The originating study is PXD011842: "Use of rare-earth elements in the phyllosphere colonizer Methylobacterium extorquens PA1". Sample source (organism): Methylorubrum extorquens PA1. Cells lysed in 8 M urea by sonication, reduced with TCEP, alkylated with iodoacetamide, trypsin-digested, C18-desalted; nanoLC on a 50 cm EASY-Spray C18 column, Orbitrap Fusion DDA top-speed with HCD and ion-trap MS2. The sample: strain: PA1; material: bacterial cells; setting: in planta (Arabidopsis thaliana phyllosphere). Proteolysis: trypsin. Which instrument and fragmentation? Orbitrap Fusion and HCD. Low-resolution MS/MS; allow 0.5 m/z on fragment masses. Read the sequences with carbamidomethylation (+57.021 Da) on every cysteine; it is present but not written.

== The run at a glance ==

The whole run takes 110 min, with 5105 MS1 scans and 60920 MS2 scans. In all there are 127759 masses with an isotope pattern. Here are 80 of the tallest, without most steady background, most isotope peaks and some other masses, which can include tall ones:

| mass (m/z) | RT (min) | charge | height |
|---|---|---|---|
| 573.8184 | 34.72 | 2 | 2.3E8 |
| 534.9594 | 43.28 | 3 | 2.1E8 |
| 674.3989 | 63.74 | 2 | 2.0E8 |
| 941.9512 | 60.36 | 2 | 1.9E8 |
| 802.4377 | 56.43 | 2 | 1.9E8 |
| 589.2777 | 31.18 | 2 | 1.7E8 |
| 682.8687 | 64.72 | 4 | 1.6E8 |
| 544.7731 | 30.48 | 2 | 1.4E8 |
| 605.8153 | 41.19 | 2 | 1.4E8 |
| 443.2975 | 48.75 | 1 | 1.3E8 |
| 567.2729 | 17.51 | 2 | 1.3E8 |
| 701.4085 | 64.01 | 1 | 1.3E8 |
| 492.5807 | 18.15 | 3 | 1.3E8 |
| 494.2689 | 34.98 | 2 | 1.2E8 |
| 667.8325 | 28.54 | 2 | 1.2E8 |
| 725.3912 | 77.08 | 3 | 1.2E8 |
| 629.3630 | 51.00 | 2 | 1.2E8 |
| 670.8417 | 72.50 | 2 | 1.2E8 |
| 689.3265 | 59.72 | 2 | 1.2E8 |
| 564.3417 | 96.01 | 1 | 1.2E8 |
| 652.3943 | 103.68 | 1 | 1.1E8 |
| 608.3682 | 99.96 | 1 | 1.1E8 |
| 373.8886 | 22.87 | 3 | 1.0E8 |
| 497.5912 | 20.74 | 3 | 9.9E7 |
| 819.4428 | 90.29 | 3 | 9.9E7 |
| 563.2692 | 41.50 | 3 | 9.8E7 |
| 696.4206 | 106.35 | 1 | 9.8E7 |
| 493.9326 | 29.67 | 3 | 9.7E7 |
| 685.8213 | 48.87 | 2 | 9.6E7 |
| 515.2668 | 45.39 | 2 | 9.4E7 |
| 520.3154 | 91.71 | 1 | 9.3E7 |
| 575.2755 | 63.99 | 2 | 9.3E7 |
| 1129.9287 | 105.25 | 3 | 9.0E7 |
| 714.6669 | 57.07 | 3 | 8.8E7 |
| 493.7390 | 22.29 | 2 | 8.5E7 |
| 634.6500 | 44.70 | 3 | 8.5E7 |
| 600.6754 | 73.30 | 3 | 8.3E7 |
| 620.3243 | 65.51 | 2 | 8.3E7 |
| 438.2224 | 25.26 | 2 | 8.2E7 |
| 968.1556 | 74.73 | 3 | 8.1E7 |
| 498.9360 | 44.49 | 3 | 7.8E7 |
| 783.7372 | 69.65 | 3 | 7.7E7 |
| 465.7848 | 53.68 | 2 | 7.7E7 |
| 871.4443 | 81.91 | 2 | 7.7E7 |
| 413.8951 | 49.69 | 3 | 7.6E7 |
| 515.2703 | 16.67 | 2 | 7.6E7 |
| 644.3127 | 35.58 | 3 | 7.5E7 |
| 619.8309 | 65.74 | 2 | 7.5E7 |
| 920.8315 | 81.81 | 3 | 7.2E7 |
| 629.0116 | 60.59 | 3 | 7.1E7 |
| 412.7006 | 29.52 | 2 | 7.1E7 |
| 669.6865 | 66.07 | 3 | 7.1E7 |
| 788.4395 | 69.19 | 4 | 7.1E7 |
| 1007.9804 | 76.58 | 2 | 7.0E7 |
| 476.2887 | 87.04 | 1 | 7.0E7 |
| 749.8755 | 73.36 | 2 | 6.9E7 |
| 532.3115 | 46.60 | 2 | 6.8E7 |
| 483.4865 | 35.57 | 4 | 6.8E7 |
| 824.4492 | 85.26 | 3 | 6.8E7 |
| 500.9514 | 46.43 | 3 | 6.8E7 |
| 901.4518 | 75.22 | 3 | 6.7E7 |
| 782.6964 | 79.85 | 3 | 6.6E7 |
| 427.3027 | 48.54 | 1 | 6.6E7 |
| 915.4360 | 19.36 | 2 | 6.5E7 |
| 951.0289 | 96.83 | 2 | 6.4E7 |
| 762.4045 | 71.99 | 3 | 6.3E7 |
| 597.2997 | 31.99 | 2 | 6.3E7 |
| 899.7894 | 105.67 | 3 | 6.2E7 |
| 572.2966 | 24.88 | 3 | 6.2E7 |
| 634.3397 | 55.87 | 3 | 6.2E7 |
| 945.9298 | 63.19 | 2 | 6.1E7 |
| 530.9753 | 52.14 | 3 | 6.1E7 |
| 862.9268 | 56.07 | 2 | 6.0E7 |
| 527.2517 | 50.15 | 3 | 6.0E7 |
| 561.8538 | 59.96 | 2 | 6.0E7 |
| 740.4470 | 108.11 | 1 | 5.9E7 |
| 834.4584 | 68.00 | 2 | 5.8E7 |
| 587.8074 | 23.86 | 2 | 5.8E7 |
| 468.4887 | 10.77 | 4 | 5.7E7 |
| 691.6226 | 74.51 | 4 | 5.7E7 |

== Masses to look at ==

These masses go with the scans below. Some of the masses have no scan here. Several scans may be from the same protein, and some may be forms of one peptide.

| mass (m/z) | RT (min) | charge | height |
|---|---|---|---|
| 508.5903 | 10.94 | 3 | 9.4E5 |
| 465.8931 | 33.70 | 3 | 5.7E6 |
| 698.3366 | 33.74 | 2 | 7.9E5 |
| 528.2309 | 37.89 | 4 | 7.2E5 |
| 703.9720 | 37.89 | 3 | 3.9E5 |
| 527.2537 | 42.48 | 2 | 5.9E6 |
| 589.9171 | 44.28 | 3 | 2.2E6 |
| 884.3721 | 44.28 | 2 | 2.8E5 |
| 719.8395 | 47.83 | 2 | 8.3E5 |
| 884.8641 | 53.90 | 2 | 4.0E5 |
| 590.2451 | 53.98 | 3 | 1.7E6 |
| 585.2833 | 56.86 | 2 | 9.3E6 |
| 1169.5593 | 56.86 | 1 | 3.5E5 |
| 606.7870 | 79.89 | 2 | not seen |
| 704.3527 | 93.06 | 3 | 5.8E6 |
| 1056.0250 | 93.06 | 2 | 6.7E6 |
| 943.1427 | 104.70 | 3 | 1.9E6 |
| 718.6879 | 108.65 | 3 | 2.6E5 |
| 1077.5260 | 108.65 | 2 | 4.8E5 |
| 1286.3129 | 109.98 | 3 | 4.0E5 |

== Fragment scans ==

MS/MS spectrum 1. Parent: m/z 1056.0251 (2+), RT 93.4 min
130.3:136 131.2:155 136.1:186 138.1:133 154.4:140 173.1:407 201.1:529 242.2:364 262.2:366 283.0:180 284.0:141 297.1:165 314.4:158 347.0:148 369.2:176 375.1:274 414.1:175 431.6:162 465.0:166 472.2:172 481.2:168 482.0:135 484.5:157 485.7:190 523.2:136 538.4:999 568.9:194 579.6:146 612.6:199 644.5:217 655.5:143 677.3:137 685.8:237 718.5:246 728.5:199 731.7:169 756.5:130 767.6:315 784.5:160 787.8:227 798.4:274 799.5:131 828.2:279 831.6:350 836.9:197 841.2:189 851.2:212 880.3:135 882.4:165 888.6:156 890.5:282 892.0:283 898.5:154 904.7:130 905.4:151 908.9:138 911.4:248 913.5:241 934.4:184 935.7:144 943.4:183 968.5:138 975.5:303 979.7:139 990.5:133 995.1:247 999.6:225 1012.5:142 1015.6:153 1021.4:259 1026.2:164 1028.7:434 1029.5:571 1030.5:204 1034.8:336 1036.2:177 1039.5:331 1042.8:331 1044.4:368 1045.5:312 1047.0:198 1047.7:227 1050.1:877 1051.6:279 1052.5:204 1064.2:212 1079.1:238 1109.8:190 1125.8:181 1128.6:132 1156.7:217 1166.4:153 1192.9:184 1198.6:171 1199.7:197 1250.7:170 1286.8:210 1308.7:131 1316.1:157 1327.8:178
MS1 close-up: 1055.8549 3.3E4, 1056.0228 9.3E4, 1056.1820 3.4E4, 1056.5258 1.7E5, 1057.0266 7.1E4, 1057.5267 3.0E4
Interpretation: SILQGDGNQAVDDLFYLSR [0.99]
Protein: Calcium-binding protein (BK022_23695, A0A1S1NVS5, Methylorubrum extorquens)
Annotated peaks:
- y4, 538.4
- b2, 201.1
- y8, 1028.7
- a2, 173.1
- y2, 262.2
- y3, 375.1
- y6, 798.4
- y7 or b9, 913.5
- parent-H2O++, 1047.0
- imm(Y), 136.1
- y10 or b12, 1198.6
- b5-H2O, 481.2
- b3, 314.4
- y11-H2O, 1308.7
- y6 isotope, 799.5

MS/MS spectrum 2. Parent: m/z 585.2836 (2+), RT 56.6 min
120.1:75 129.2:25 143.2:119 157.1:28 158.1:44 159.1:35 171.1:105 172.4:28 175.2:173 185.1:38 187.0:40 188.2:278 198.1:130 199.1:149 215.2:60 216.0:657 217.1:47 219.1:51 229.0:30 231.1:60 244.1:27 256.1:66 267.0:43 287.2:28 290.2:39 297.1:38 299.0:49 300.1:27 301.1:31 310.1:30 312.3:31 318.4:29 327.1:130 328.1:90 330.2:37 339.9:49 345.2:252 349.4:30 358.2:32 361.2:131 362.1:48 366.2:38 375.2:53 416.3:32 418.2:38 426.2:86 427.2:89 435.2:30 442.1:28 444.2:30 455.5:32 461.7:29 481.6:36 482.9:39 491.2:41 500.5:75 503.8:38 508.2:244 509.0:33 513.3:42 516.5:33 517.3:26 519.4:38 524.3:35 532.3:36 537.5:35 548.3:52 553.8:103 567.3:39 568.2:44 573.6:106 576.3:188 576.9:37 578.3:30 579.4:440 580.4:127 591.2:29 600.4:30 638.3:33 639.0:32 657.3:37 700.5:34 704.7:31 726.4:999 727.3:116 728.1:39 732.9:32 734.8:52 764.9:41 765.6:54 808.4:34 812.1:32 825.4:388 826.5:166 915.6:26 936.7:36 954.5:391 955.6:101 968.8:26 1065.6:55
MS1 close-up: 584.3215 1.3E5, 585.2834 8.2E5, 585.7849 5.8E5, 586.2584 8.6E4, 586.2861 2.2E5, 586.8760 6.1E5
Interpretation: NTEVFAFADR [0.99]
Protein: Calcium-binding protein (BK022_23695, A0A1S1NVS5, Methylorubrum extorquens)
Annotated peaks:
- y6, 726.4
- b2, 216.0
- y5, 579.4
- y8, 954.5
- y7, 825.4
- a2, 188.2
- b3, 345.2
- y4, 508.2
- parent-H2O++, 576.3
- y1, 175.2
- y7 isotope, 826.5
- b2-NH3, 199.1
- y3, 361.2
- b3-H2O, 327.1
- b2-H2O, 198.1
- y5 isotope, 580.4
- y6 isotope, 727.3
- y8 isotope, 955.6
- b4-NH3, 427.2
- b4-H2O, 426.2
- imm(F), 120.1
- y1-NH3, 158.1
- y4-NH3, 491.2
- y2, 290.2
- y7-NH3, 808.4
- y4 isotope, 509.0
- a4, 416.3
- b4, 444.2
- b5, 591.2
- y1-H2O, 157.1

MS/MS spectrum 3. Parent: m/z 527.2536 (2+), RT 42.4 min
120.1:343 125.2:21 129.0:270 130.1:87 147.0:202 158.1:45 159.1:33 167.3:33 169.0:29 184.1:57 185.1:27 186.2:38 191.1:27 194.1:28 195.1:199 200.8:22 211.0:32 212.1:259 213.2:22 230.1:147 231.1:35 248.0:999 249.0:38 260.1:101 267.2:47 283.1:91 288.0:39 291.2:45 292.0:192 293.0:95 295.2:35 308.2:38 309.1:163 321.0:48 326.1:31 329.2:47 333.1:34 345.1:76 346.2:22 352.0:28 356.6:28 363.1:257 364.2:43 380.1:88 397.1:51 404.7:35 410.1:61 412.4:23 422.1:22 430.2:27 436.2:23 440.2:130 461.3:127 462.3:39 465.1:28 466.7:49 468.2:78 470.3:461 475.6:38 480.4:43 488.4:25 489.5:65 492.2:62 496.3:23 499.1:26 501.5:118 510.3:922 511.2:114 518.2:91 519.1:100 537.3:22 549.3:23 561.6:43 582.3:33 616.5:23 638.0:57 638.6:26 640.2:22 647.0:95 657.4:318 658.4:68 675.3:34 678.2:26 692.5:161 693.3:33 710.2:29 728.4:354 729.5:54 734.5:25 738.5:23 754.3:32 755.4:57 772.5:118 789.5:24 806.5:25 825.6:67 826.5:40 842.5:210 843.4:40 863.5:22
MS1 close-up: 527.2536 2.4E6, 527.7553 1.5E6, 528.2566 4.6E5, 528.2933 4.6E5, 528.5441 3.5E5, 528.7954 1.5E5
Interpretation: NPNAFFDTK [0.99]
Protein: Calcium-binding protein (BK022_23695, A0A1S1NVS5, Methylorubrum extorquens)
Annotated peaks:
- y2, 248.0
- y4, 510.3
- y8++, 470.3
- y6, 728.4
- imm(F), 120.1
- y5, 657.4
- y1-H2O, 129.0
- b2, 212.1
- y3, 363.1
- y7, 842.5
- y1, 147.0
- b2-NH3, 195.1
- b3-NH3, 309.1
- y4 isotope, 511.2
- parent-H2O++, 518.2
- b4-NH3, 380.1
- y5 isotope, 658.4
- a2, 184.1
- y6 isotope, 729.5
- b4, 397.1
- y3 isotope, 364.2
- y7 isotope, 843.4
- b3-H2O, 308.2
- b3, 326.1
- b2-H2O, 194.1
- b7, 806.5

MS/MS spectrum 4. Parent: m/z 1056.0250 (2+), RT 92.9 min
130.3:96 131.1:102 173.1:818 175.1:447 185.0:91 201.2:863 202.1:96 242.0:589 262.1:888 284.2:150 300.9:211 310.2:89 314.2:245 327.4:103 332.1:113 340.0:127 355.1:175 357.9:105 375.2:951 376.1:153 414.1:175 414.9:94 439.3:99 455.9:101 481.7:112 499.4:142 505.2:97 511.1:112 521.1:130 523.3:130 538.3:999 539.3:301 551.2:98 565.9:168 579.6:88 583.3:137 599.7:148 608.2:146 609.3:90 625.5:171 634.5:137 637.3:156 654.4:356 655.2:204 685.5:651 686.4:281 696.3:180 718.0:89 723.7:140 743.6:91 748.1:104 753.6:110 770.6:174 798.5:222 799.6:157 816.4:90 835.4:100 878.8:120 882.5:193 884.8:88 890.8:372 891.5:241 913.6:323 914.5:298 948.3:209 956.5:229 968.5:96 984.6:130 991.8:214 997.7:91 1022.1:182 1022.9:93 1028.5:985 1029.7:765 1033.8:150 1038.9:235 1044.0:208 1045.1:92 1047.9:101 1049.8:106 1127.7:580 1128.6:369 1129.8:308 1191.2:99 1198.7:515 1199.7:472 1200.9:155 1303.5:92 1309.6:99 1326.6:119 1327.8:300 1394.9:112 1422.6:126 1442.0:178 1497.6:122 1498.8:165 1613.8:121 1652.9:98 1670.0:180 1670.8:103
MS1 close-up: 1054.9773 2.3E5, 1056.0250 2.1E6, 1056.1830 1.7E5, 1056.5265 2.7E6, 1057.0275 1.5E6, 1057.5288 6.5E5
The same precursor as scan 1 and at about the same time. Shared peaks include scan 1's b2, b3, y2, y3, y4, y6 and y8.
Interpretation: SILQGDGNQAVDDLFYLSR [0.99]
Protein: Calcium-binding protein (BK022_23695, A0A1S1NVS5, Methylorubrum extorquens)
Annotated peaks:
- y4, 538.3
- y8, 1028.5
- y3, 375.2
- y2, 262.1
- b2, 201.2
- a2, 173.1
- y8 isotope, 1029.7
- y5, 685.5
- y9, 1127.7
- y10, 1198.7
- y10 isotope, 1199.7
- y1, 175.1
- y9 isotope, 1128.6
- b7-NH3, 654.4
- y7, 913.6
- y4 isotope, 539.3
- y5 isotope, 686.4
- b3, 314.2
- y6, 798.5
- y15, 1670.0
- y3 isotope, 376.1
- b5, 499.4
- b10, 984.6
- y11, 1326.6
- y15++, 835.4

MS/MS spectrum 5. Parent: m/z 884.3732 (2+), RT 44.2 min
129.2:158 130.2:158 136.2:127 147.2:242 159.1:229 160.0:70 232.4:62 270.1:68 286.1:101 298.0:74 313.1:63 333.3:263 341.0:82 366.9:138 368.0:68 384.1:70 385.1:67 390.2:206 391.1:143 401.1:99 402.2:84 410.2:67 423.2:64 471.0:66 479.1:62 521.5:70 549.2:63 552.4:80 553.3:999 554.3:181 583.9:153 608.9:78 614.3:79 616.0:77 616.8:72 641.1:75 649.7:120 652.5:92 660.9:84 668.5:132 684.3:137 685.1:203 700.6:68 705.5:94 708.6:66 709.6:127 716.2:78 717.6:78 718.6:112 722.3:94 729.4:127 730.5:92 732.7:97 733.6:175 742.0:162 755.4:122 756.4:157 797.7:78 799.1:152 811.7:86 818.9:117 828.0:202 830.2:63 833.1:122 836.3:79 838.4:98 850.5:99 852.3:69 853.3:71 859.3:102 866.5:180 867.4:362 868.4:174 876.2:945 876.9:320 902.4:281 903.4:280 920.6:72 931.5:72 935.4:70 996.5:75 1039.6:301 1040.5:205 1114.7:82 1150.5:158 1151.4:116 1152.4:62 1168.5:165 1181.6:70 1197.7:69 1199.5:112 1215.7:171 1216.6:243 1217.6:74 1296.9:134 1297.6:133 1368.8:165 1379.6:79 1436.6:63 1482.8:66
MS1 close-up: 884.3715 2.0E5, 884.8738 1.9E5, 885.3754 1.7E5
Interpretation: NGNDAEQHFSDYGWK [0.99]
Protein: Calcium-binding protein (BK022_23695, A0A1S1NVS5, Methylorubrum extorquens)
Annotated peaks:
- y4, 553.3
- y8, 1039.6
- y7, 902.4
- y2, 333.3
- y1, 147.2
- imm(W), 159.1
- y3, 390.2
- y8 isotope, 1040.5
- y4 isotope, 554.3
- b8, 866.5
- b11, 1215.7
- y12++, 742.0
- y9-NH3, 1150.5
- y1-NH3, 130.2
- y1-H2O, 129.2
- y13++, 799.1
- y11++, 684.3
- y5, 668.5
- b7, 729.4
- imm(Y), 136.2
- y6, 755.4
- y9-NH3 isotope, 1151.4
- b3, 286.1
- b4, 401.1
- a8, 838.4
- b9-NH3, 996.5
- b4-NH3, 384.1
- y12, 1482.8

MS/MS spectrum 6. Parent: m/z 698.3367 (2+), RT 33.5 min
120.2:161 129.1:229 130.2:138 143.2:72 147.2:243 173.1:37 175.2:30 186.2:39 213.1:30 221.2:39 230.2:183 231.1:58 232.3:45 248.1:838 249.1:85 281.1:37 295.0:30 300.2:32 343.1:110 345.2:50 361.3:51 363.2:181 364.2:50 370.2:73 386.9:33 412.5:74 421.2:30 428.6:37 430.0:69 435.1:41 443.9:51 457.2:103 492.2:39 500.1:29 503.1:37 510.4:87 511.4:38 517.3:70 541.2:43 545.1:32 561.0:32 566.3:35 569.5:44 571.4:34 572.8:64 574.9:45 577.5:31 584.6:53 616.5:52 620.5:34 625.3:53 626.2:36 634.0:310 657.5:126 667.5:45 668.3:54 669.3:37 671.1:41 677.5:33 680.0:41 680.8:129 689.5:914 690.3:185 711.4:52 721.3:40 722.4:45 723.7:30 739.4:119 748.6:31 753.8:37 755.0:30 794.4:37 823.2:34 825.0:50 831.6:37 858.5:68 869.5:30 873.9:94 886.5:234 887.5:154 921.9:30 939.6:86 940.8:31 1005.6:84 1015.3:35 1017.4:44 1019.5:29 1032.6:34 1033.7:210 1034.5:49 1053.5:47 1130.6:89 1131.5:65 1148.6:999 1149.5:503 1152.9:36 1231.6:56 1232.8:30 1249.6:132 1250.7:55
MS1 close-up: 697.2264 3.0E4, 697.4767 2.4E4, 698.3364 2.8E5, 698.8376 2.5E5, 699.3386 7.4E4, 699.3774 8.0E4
Relative to scan 3, this peptide measures about 342.17 Da heavier. The peaks in common include that scan's y1, y2, y3, y4 and y5. Moved by the same mass: scan 3's b3 to 668.3 (b6 here), b4 to 739.4 (b7 here), b7 to 1148.6 (b10 here).
Interpretation: EGRNPNAFFDTK [0.99]
Protein: Calcium-binding protein (BK022_23695, A0A1S1NVS5, Methylorubrum extorquens)
Annotated peaks:
- b10, 1148.6
- parent-H2O++, 689.5
- y2, 248.1
- b10 isotope, 1149.5
- y11++, 634.0
- y1, 147.2
- b8, 886.5
- y1-H2O, 129.1
- b9, 1033.7
- y2-H2O, 230.2
- y3, 363.2
- imm(F), 120.2
- b8 isotope, 887.5
- b11, 1249.6
- y5, 657.5
- b7, 739.4
- b3, 343.1
- b4, 457.2
- b10-H2O, 1130.6
- y4, 510.4
- y8, 939.6
- a9, 1005.6
- a8, 858.5
- b11-H2O, 1231.6
- b11 isotope, 1250.7
- b6, 668.3
- y3 isotope, 364.2
- y3-H2O, 345.2
- b9 isotope, 1034.5
- y9, 1053.5
- b7-NH3, 722.4
- b7-H2O, 721.3
- y4 isotope, 511.4
- b11-H2O isotope, 1232.8
- b8-NH3, 869.5

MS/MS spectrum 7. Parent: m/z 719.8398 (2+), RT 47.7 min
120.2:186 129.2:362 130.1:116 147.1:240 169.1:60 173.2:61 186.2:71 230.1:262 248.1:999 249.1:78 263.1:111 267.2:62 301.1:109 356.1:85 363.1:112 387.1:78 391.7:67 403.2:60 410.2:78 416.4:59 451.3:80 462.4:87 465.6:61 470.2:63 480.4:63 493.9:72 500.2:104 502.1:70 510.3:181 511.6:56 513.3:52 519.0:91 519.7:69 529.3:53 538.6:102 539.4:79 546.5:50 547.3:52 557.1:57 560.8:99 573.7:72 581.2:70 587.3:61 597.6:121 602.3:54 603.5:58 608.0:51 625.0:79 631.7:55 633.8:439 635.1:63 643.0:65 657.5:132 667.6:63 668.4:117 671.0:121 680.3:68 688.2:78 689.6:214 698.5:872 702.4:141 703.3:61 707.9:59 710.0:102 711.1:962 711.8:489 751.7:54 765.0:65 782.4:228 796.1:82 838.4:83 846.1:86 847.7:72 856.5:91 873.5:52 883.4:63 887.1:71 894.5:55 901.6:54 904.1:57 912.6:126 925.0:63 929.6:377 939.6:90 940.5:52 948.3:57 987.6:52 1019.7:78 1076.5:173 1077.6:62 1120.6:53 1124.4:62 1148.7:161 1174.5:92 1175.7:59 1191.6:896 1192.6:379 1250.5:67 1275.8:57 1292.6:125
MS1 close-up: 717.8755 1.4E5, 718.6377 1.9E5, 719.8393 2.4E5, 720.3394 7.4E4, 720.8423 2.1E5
Relative to scan 6, this peptide measures about 43.01 Da heavier. The peaks in common include scan 6's y1, y2, y3, y4, y5, y8 and y11++. Shifted by that mass: that scan's b4 to 500.2, b7 to 782.4, b8 to 929.6, b9 to 1076.5, b10 to 1191.6.
Interpretation: (+43.01)-EGRNPNAFFDTK [0.80]
Protein: Calcium-binding protein (BK022_23695, A0A1S1NVS5, Methylorubrum extorquens), if the peptide is right
Annotated peaks:
- y2, 248.1
- parent-H2O++, 711.1
- b10, 1191.6
- y11++, 633.8
- b10 isotope, 1192.6
- b8, 929.6
- y1-H2O, 129.2
- b2, 230.1
- y1, 147.1
- b7, 782.4
- imm(F), 120.2
- y4, 510.3
- b9, 1076.5
- y5, 657.5
- b8-NH3, 912.6
- b11, 1292.6
- y3, 363.1
- b4, 500.2
- b10-NH3, 1174.5
- y8, 939.6
- b9 isotope, 1077.6
- b1, 173.2
- b10-NH3 isotope, 1175.7
- y8 isotope, 940.5

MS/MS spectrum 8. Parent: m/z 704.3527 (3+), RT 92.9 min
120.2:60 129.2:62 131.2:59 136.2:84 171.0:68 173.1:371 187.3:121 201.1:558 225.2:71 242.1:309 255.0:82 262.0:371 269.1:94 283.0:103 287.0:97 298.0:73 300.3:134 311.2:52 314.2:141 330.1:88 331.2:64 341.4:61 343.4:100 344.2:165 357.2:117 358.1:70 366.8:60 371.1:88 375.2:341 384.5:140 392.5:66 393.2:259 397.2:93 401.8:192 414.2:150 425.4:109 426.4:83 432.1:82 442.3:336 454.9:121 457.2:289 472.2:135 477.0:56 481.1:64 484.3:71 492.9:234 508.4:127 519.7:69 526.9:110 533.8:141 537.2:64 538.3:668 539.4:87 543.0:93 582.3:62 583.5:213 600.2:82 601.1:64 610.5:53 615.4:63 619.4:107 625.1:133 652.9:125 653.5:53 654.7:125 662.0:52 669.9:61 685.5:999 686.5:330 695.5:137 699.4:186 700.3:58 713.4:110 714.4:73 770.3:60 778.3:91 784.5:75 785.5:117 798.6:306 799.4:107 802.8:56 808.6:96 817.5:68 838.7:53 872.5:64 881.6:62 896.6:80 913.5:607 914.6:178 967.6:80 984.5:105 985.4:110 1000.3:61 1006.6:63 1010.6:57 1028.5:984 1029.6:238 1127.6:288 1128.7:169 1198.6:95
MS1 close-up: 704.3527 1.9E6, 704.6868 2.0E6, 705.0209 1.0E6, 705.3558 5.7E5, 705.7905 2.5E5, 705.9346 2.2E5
The same neutral mass as scan 1, in a different charge state and at about the same time. The peaks in common include scan 1's b2, b3, y2, y3, y4, y6 and y8.
Interpretation: SILQGDGNQAVDDLFYLSR [0.99]
Protein: Calcium-binding protein (BK022_23695, A0A1S1NVS5, Methylorubrum extorquens)
Annotated peaks:
- y5, 685.5
- y8, 1028.5
- y4, 538.3
- y7 or b9, 913.5
- b2, 201.1
- a2, 173.1
- y2, 262.0
- y3, 375.2
- b4, 442.3
- y5 isotope, 686.5
- y6, 798.6
- b9++ or y7++, 457.2
- y9, 1127.6
- y8 isotope, 1029.6
- b10++, 492.9
- y9 isotope, 1128.7
- b3, 314.2
- y3-H2O, 357.2
- b8, 785.5
- b10, 984.5
- y5++, 343.4
- y10 or b12, 1198.6
- y4 isotope, 539.4
- imm(Y), 136.2
- y10++ or b12++, 600.2
- imm(F), 120.2
- y8-H2O, 1010.6

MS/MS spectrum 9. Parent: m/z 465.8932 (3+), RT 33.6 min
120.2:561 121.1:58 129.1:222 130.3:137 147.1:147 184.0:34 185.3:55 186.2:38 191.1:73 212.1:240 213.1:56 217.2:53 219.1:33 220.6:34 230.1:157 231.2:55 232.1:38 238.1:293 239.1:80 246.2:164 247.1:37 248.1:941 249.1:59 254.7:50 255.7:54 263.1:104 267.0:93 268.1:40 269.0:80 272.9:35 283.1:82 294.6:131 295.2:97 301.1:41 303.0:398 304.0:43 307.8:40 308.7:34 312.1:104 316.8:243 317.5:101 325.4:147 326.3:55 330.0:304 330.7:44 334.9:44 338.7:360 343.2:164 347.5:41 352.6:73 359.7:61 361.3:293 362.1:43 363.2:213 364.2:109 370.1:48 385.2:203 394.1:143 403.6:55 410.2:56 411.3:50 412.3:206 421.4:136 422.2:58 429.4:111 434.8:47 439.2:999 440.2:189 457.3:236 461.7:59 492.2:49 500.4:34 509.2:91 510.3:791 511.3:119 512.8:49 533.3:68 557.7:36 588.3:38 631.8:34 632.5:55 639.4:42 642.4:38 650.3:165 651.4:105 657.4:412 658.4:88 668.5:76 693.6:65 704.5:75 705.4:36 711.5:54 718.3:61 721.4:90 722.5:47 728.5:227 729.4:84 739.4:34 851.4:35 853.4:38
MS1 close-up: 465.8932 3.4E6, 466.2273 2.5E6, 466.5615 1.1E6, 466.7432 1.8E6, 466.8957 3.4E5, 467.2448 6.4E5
The same neutral mass as scan 6, at another charge and at about the same time. The peaks in common include that scan's b3, b4, b7, y1, y2, y3, y4 and y5.
Interpretation: EGRNPNAFFDTK [0.99]
Protein: Calcium-binding protein (BK022_23695, A0A1S1NVS5, Methylorubrum extorquens)
Annotated peaks:
- b4-H2O, 439.2
- y2, 248.1
- y4, 510.3
- imm(F), 120.2
- y5, 657.4
- b7-H2O++, 361.3
- b4, 457.3
- y6, 728.5
- y1-H2O, 129.1
- y3, 363.2
- b6-H2O, 650.3
- b3, 343.2
- y2-H2O, 230.1
- y1, 147.1
- y4 isotope, 511.3
- b7-H2O, 721.4
- y5 isotope, 658.4
- y6 isotope, 729.4
- b7-H2O isotope, 722.5
- b7, 739.4

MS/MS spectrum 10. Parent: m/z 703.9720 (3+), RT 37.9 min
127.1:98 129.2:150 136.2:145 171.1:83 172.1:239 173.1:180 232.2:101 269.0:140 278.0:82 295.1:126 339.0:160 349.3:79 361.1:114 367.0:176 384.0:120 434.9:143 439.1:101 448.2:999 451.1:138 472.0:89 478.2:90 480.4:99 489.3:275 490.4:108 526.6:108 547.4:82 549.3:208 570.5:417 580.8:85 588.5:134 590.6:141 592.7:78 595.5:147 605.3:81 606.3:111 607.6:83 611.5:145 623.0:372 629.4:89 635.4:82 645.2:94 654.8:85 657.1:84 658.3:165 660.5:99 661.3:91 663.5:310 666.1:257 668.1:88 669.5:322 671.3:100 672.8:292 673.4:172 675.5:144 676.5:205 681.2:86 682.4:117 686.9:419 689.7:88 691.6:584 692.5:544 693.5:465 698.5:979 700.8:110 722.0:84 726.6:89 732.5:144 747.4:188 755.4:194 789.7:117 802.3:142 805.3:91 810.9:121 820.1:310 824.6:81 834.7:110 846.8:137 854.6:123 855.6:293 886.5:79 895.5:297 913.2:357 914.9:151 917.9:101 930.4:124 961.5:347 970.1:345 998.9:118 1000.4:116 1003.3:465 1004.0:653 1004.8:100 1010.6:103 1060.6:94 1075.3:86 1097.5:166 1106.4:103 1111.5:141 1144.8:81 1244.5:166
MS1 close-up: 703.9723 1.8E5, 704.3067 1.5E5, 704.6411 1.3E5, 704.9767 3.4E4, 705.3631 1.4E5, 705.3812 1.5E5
Compared with scan 5, this peptide measures about 342.16 Da heavier. Moved by the same mass: scan 5's y1 to 489.3 (y4 here), y2 to 675.5 (y5 here), y3 to 732.5 (y6 here), y4 to 895.5 (y7 here), y5 to 1010.6 (y8 here).
Interpretation: NGNDAEQHFSDYGWKEGR [0.99]
Protein: Calcium-binding protein (BK022_23695, A0A1S1NVS5, Methylorubrum extorquens)
Annotated peaks:
- y7++, 448.2
- y11++, 691.6
- y10++, 623.0
- y15++, 913.2
- y16++, 970.1
- y13++, 820.1
- y7, 895.5
- y14++, 855.6
- y4, 489.3
- b2, 172.1
- y9++, 549.3
- y12++, 755.4
- y10, 1244.5
- y9, 1097.5
- y5-NH3, 658.3
- imm(Y), 136.2
- y5, 675.5
- y6, 732.5
- y3, 361.1
- y4 isotope, 490.4
- y8, 1010.6
- y2, 232.2

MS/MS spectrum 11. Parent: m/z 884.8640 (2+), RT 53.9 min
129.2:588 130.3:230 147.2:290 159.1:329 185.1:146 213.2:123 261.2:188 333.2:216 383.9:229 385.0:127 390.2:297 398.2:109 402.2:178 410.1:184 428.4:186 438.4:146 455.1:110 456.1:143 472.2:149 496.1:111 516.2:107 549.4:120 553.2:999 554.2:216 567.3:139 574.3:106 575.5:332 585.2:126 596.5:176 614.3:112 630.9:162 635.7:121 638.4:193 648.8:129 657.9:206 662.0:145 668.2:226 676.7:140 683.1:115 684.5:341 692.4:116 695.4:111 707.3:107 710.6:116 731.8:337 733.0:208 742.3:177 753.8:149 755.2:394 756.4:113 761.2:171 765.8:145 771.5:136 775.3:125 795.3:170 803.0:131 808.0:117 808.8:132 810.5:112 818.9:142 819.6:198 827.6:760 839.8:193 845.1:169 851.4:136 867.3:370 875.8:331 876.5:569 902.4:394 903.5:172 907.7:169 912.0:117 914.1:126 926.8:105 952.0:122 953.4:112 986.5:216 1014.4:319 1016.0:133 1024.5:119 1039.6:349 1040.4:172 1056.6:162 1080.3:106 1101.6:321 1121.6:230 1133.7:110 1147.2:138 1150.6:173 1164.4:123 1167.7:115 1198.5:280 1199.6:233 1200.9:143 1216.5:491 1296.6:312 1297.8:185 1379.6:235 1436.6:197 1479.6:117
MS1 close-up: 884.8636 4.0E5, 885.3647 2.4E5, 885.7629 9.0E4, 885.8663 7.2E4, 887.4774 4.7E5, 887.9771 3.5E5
Compared with scan 5, this peptide measures about 0.98 Da heavier. The peaks in common include scan 5's y2, y3, y4, y5, y6, y7, y8 and y11++.
Interpretation: N(+0.98)GNDAEQHFSDYGWK [0.95]
Protein: Calcium-binding protein (BK022_23695, A0A1S1NVS5, Methylorubrum extorquens)
Annotated peaks:
- y4, 553.2
- y14++, 827.6
- y1-H2O, 129.2
- b11, 1216.5
- y6, 755.2
- y7, 902.4
- b8, 867.3
- y8, 1039.6
- y11++, 684.5
- parent-H2O++, 875.8
- imm(W), 159.1
- b10, 1101.6
- b9, 1014.4
- y10, 1296.6
- y3, 390.2
- y1, 147.2
- b11-H2O, 1198.5
- b12, 1379.6
- b11-H2O isotope, 1199.6
- y5, 668.2
- y4 isotope, 554.2
- y2, 333.2
- b13, 1436.6
- y10 isotope, 1297.8
- b4, 402.2
- y8 isotope, 1040.4
- y7 isotope, 903.5
- b5-NH3, 456.1
- y10++, 648.8
- b6-NH3, 585.2
- y9, 1167.7
- y6 isotope, 756.4
- b5-H2O, 455.1
- a6, 574.3

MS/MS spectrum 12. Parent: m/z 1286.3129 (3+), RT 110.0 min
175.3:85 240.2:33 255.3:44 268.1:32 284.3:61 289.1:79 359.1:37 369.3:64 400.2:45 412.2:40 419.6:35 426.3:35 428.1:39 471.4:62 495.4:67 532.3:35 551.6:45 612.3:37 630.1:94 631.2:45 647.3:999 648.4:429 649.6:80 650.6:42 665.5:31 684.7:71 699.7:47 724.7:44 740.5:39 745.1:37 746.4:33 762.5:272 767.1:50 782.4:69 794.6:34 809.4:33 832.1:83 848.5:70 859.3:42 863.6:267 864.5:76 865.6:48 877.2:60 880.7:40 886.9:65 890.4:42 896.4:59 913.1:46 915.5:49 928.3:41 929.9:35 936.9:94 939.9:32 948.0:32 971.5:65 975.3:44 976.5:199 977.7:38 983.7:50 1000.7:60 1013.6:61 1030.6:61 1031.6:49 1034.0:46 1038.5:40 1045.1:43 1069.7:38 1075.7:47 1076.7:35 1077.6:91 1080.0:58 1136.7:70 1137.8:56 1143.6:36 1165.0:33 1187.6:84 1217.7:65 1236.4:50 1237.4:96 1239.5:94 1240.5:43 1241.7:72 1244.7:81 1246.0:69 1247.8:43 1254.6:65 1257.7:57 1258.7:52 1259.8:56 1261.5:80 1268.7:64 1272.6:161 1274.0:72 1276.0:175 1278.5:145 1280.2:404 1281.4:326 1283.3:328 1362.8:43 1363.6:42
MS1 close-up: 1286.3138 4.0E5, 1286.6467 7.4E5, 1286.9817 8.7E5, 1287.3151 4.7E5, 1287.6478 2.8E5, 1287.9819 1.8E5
Interpretation: ATISGTNGDNVLNGTLQDDVILGLLGN(+0.98)DVITDPGGFNR [0.55]; alternatively ATISGTNGDNVLN(+0.98)GTLQDDVILGLLGNDVITDPGGFNR [0.15]; alternatively ATISGTN(+0.98)GDNVLNGTLQDDVILGLLGNDVITDPGGFNR [0.05]
The fragments leave the site open.
Protein: Calcium-binding protein (BK022_23695, A0A1S1NVS5, Methylorubrum extorquens), if the peptide is right
Annotated peaks (first sequence):
- y6, 647.3
- y6 isotope, 648.4
- parent-H2O+++, 1280.2
- y7, 762.5
- y8, 863.6
- y9, 976.5
- y24++, 1272.6
- b25-H2O++ or b13-H2O, 1239.5
- y18++, 936.9
- y1, 175.3
- y2, 289.1
- y8 isotope, 864.5
- b11, 1030.6
- b13, 1257.7
- b13 isotope, 1258.7
- b11 isotope, 1031.6
- y10, 1075.7
- y13, 1362.8
- y13 isotope, 1363.6
- y9 isotope, 977.7
- b12, 1143.6
- y10 isotope, 1076.7

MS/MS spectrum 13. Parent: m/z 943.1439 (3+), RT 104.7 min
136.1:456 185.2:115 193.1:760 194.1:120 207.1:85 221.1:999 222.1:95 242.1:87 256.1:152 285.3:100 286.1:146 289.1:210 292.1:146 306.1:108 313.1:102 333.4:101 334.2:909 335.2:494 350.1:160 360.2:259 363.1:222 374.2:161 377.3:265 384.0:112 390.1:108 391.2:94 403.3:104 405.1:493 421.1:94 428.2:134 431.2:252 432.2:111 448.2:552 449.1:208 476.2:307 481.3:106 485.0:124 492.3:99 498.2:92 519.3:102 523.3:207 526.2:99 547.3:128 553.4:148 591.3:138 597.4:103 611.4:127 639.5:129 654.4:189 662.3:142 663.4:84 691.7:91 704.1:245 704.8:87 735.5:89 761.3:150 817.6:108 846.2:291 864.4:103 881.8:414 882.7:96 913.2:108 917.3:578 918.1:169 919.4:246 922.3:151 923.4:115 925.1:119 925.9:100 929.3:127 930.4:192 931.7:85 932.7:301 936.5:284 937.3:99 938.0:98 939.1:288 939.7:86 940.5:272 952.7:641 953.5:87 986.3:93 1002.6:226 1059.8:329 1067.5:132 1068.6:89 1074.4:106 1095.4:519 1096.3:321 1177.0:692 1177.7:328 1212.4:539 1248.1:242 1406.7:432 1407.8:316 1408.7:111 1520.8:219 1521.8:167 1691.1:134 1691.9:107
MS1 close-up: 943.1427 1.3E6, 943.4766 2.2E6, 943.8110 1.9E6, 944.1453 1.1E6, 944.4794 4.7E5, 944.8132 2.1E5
Interpretation: GYLAAYADVAAAGINPLEHYLTYGWK [0.99]
Protein: Calcium-binding protein (BK022_23695, A0A1S1NVS5, Methylorubrum extorquens)
Annotated peaks:
- b2, 221.1
- b3, 334.2
- a2, 193.1
- y21++, 1177.0
- y17++, 952.7
- y16++, 917.3
- a5, 448.2
- y22++, 1212.4
- y20++, 1095.4
- b4, 405.1
- imm(Y), 136.1
- y11, 1406.7
- y15++, 881.8
- y19++, 1059.8
- y11 isotope, 1407.8
- b5, 476.2
- y14++, 846.2
- b19-H2O++, 940.5
- a4, 377.3
- y11++, 704.1
- y12, 1520.8
- y7, 930.4
- y5 or b14++, 654.4
- y12 isotope, 1521.8
- y8, 1067.5
- y3, 390.1
- y13++, 817.6
- y8 isotope, 1068.6

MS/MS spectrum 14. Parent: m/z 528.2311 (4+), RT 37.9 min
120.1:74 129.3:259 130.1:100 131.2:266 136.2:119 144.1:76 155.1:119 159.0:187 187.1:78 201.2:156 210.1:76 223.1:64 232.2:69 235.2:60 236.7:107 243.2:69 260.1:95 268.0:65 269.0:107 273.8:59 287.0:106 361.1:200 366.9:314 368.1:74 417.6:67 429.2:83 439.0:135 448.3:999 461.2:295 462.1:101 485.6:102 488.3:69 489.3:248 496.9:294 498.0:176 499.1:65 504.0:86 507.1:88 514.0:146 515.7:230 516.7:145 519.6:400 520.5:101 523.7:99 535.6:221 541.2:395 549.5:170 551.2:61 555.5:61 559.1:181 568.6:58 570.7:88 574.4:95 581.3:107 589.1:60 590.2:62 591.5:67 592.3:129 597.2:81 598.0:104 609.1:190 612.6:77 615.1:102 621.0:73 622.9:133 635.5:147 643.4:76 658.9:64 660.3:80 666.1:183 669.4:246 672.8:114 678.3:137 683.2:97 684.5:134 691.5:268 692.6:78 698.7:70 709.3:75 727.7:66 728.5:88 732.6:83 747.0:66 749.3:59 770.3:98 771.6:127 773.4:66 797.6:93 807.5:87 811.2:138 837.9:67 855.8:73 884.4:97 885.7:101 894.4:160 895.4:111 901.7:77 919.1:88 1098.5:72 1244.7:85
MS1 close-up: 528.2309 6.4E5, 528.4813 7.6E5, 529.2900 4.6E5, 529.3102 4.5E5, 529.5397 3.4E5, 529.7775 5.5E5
The same neutral mass as scan 10, in a different charge state and at about the same time. Recurring here: scan 10's y2, y3, y4, y7++, y9++, y10, y10++ and y11++.
Interpretation: NGNDAEQHFSDYGWKEGR [0.99]
Protein: Calcium-binding protein (BK022_23695, A0A1S1NVS5, Methylorubrum extorquens)
Annotated peaks:
- y7++, 448.3
- y9+++ or y6++, 366.9
- y11++, 691.5
- y4, 489.3
- y3, 361.1
- y15+++, 609.1
- imm(W), 159.0
- y9++, 549.5
- y10++, 622.9
- b2-NH3, 155.1
- imm(Y), 136.2
- b9++, 507.1
- y10, 1244.7
- a2, 144.1
- b13-H2O++, 709.3
- imm(F), 120.1
- y2, 232.2
- b3-H2O, 268.0

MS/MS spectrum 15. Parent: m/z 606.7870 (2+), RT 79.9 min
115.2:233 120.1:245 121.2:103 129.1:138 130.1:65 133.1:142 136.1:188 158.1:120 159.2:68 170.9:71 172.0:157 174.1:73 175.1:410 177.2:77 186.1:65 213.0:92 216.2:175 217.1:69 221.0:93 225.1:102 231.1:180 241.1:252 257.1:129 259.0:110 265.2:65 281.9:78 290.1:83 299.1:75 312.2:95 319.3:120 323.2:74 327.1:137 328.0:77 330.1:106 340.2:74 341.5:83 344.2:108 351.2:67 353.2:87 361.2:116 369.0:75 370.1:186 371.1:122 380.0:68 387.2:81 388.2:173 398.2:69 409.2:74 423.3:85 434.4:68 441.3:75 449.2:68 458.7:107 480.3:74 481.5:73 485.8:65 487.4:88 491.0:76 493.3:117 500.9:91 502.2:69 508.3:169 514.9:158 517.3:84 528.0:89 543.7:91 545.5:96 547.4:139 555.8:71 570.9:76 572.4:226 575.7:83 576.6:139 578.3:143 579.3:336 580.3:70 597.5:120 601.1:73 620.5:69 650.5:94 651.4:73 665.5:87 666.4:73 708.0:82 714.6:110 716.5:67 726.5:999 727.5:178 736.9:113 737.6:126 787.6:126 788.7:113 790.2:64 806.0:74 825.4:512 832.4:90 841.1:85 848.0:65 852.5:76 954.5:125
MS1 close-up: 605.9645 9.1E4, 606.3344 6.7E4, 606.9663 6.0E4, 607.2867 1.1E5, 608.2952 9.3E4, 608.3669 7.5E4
Relative to scan 2, this peptide measures about 43.01 Da heavier. Shared peaks include that scan's y1, y2, y3, y4, y5, y6, y7 and y8. Moved by the same mass: that scan's b2 to 259.0, b3 to 388.2.
Interpretation: (+43.01)-NTEVFAFADR [0.90]
Protein: Calcium-binding protein (BK022_23695, A0A1S1NVS5, Methylorubrum extorquens)
Annotated peaks:
- y6, 726.5
- y7, 825.4
- y1, 175.1
- y5, 579.3
- b2-H2O, 241.1
- imm(F), 120.1
- b3-H2O, 370.1
- a2, 231.1
- y6 isotope, 727.5
- b3, 388.2
- y4, 508.3
- y8, 954.5
- b1, 158.1
- y3, 361.2
- b2, 259.0
- y3-NH3, 344.2
- y2, 290.1
- b7, 852.5
- y5 isotope, 580.3

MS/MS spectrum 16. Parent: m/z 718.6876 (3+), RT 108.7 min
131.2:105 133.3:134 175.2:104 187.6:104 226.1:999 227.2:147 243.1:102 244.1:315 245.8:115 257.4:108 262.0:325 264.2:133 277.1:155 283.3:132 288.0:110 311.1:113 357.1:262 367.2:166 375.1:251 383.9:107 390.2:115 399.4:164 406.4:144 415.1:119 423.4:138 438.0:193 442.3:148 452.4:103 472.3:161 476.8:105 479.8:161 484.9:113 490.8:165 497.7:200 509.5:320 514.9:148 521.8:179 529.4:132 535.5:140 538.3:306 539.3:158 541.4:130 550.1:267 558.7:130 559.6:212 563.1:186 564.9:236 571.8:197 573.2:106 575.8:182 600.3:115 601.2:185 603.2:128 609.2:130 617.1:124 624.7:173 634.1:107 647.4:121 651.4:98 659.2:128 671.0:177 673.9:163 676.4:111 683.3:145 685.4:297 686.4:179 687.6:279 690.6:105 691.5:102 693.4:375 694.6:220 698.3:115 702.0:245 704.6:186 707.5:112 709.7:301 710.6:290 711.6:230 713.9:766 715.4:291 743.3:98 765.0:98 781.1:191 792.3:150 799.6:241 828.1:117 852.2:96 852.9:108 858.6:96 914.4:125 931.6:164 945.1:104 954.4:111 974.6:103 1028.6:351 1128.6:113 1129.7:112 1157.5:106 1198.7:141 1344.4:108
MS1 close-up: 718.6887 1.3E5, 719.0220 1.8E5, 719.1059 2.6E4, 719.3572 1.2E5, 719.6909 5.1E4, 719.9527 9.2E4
Compared with scan 8, the neutral mass is about 43.00 Da heavier. Shared peaks include scan 8's y2, y3, y4, y5 and y8. Moved by the same mass: that scan's b2 to 244.1.
Interpretation: (+43.01)-SILQGDGNQAVDDLFYLSR [0.90]
Protein: Calcium-binding protein (BK022_23695, A0A1S1NVS5, Methylorubrum extorquens)
Annotated peaks:
- b2-H2O, 226.1
- y8, 1028.6
- y2, 262.0
- b2, 244.1
- y4, 538.3
- y5, 685.4
- b3 or y3-H2O, 357.1
- y3, 375.1
- y10, 1198.7
- y1, 175.2

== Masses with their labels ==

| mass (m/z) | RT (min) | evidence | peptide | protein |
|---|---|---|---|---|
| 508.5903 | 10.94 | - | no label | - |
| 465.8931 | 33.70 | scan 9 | EGRNPNAFFDTK | Calcium-binding protein (A0A1S1NVS5) |
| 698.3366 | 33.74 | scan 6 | EGRNPNAFFDTK | Calcium-binding protein (A0A1S1NVS5) |
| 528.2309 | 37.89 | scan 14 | NGNDAEQHFSDYGWKEGR | Calcium-binding protein (A0A1S1NVS5) |
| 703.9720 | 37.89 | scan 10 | NGNDAEQHFSDYGWKEGR | Calcium-binding protein (A0A1S1NVS5) |
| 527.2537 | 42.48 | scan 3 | NPNAFFDTK | Calcium-binding protein (A0A1S1NVS5) |
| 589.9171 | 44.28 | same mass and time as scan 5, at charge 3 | NGNDAEQHFSDYGWK | Calcium-binding protein (A0A1S1NVS5) |
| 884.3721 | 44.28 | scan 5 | NGNDAEQHFSDYGWK | Calcium-binding protein (A0A1S1NVS5) |
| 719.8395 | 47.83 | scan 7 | (+43.01)-EGRNPNAFFDTK (uncertain) | Calcium-binding protein (A0A1S1NVS5), if the peptide is right |
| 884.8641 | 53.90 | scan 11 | N(+0.98)GNDAEQHFSDYGWK | Calcium-binding protein (A0A1S1NVS5) |
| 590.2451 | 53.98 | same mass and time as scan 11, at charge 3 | N(+0.98)GNDAEQHFSDYGWK | Calcium-binding protein (A0A1S1NVS5) |
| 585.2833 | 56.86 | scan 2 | NTEVFAFADR | Calcium-binding protein (A0A1S1NVS5) |
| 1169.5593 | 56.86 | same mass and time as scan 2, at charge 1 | NTEVFAFADR | Calcium-binding protein (A0A1S1NVS5) |
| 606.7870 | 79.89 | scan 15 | (+43.01)-NTEVFAFADR | Calcium-binding protein (A0A1S1NVS5) |
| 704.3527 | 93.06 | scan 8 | SILQGDGNQAVDDLFYLSR | Calcium-binding protein (A0A1S1NVS5) |
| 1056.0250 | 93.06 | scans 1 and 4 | SILQGDGNQAVDDLFYLSR | Calcium-binding protein (A0A1S1NVS5) |
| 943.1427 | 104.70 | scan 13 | GYLAAYADVAAAGINPLEHYLTYGWK | Calcium-binding protein (A0A1S1NVS5) |
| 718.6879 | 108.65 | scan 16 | (+43.01)-SILQGDGNQAVDDLFYLSR | Calcium-binding protein (A0A1S1NVS5) |
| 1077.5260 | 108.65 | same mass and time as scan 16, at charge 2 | (+43.01)-SILQGDGNQAVDDLFYLSR | Calcium-binding protein (A0A1S1NVS5) |
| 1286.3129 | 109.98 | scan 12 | ATISGTNGDNVLNGTLQDDVILGLLGN(+0.98)DVITDPGGFNR (uncertain) | Calcium-binding protein (A0A1S1NVS5), if the peptide is right |

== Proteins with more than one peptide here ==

- Scans 1, 2, 3, 4, 5, 6, 8, 9, 10, 11, 13, 14, 15 and 16: 7 peptides of Calcium-binding protein (BK022_23695, A0A1S1NVS5, Methylorubrum extorquens). These scans cover residues 224-252 and 259-311 of its 361 residues. Scans 7 and 12 may belong here too.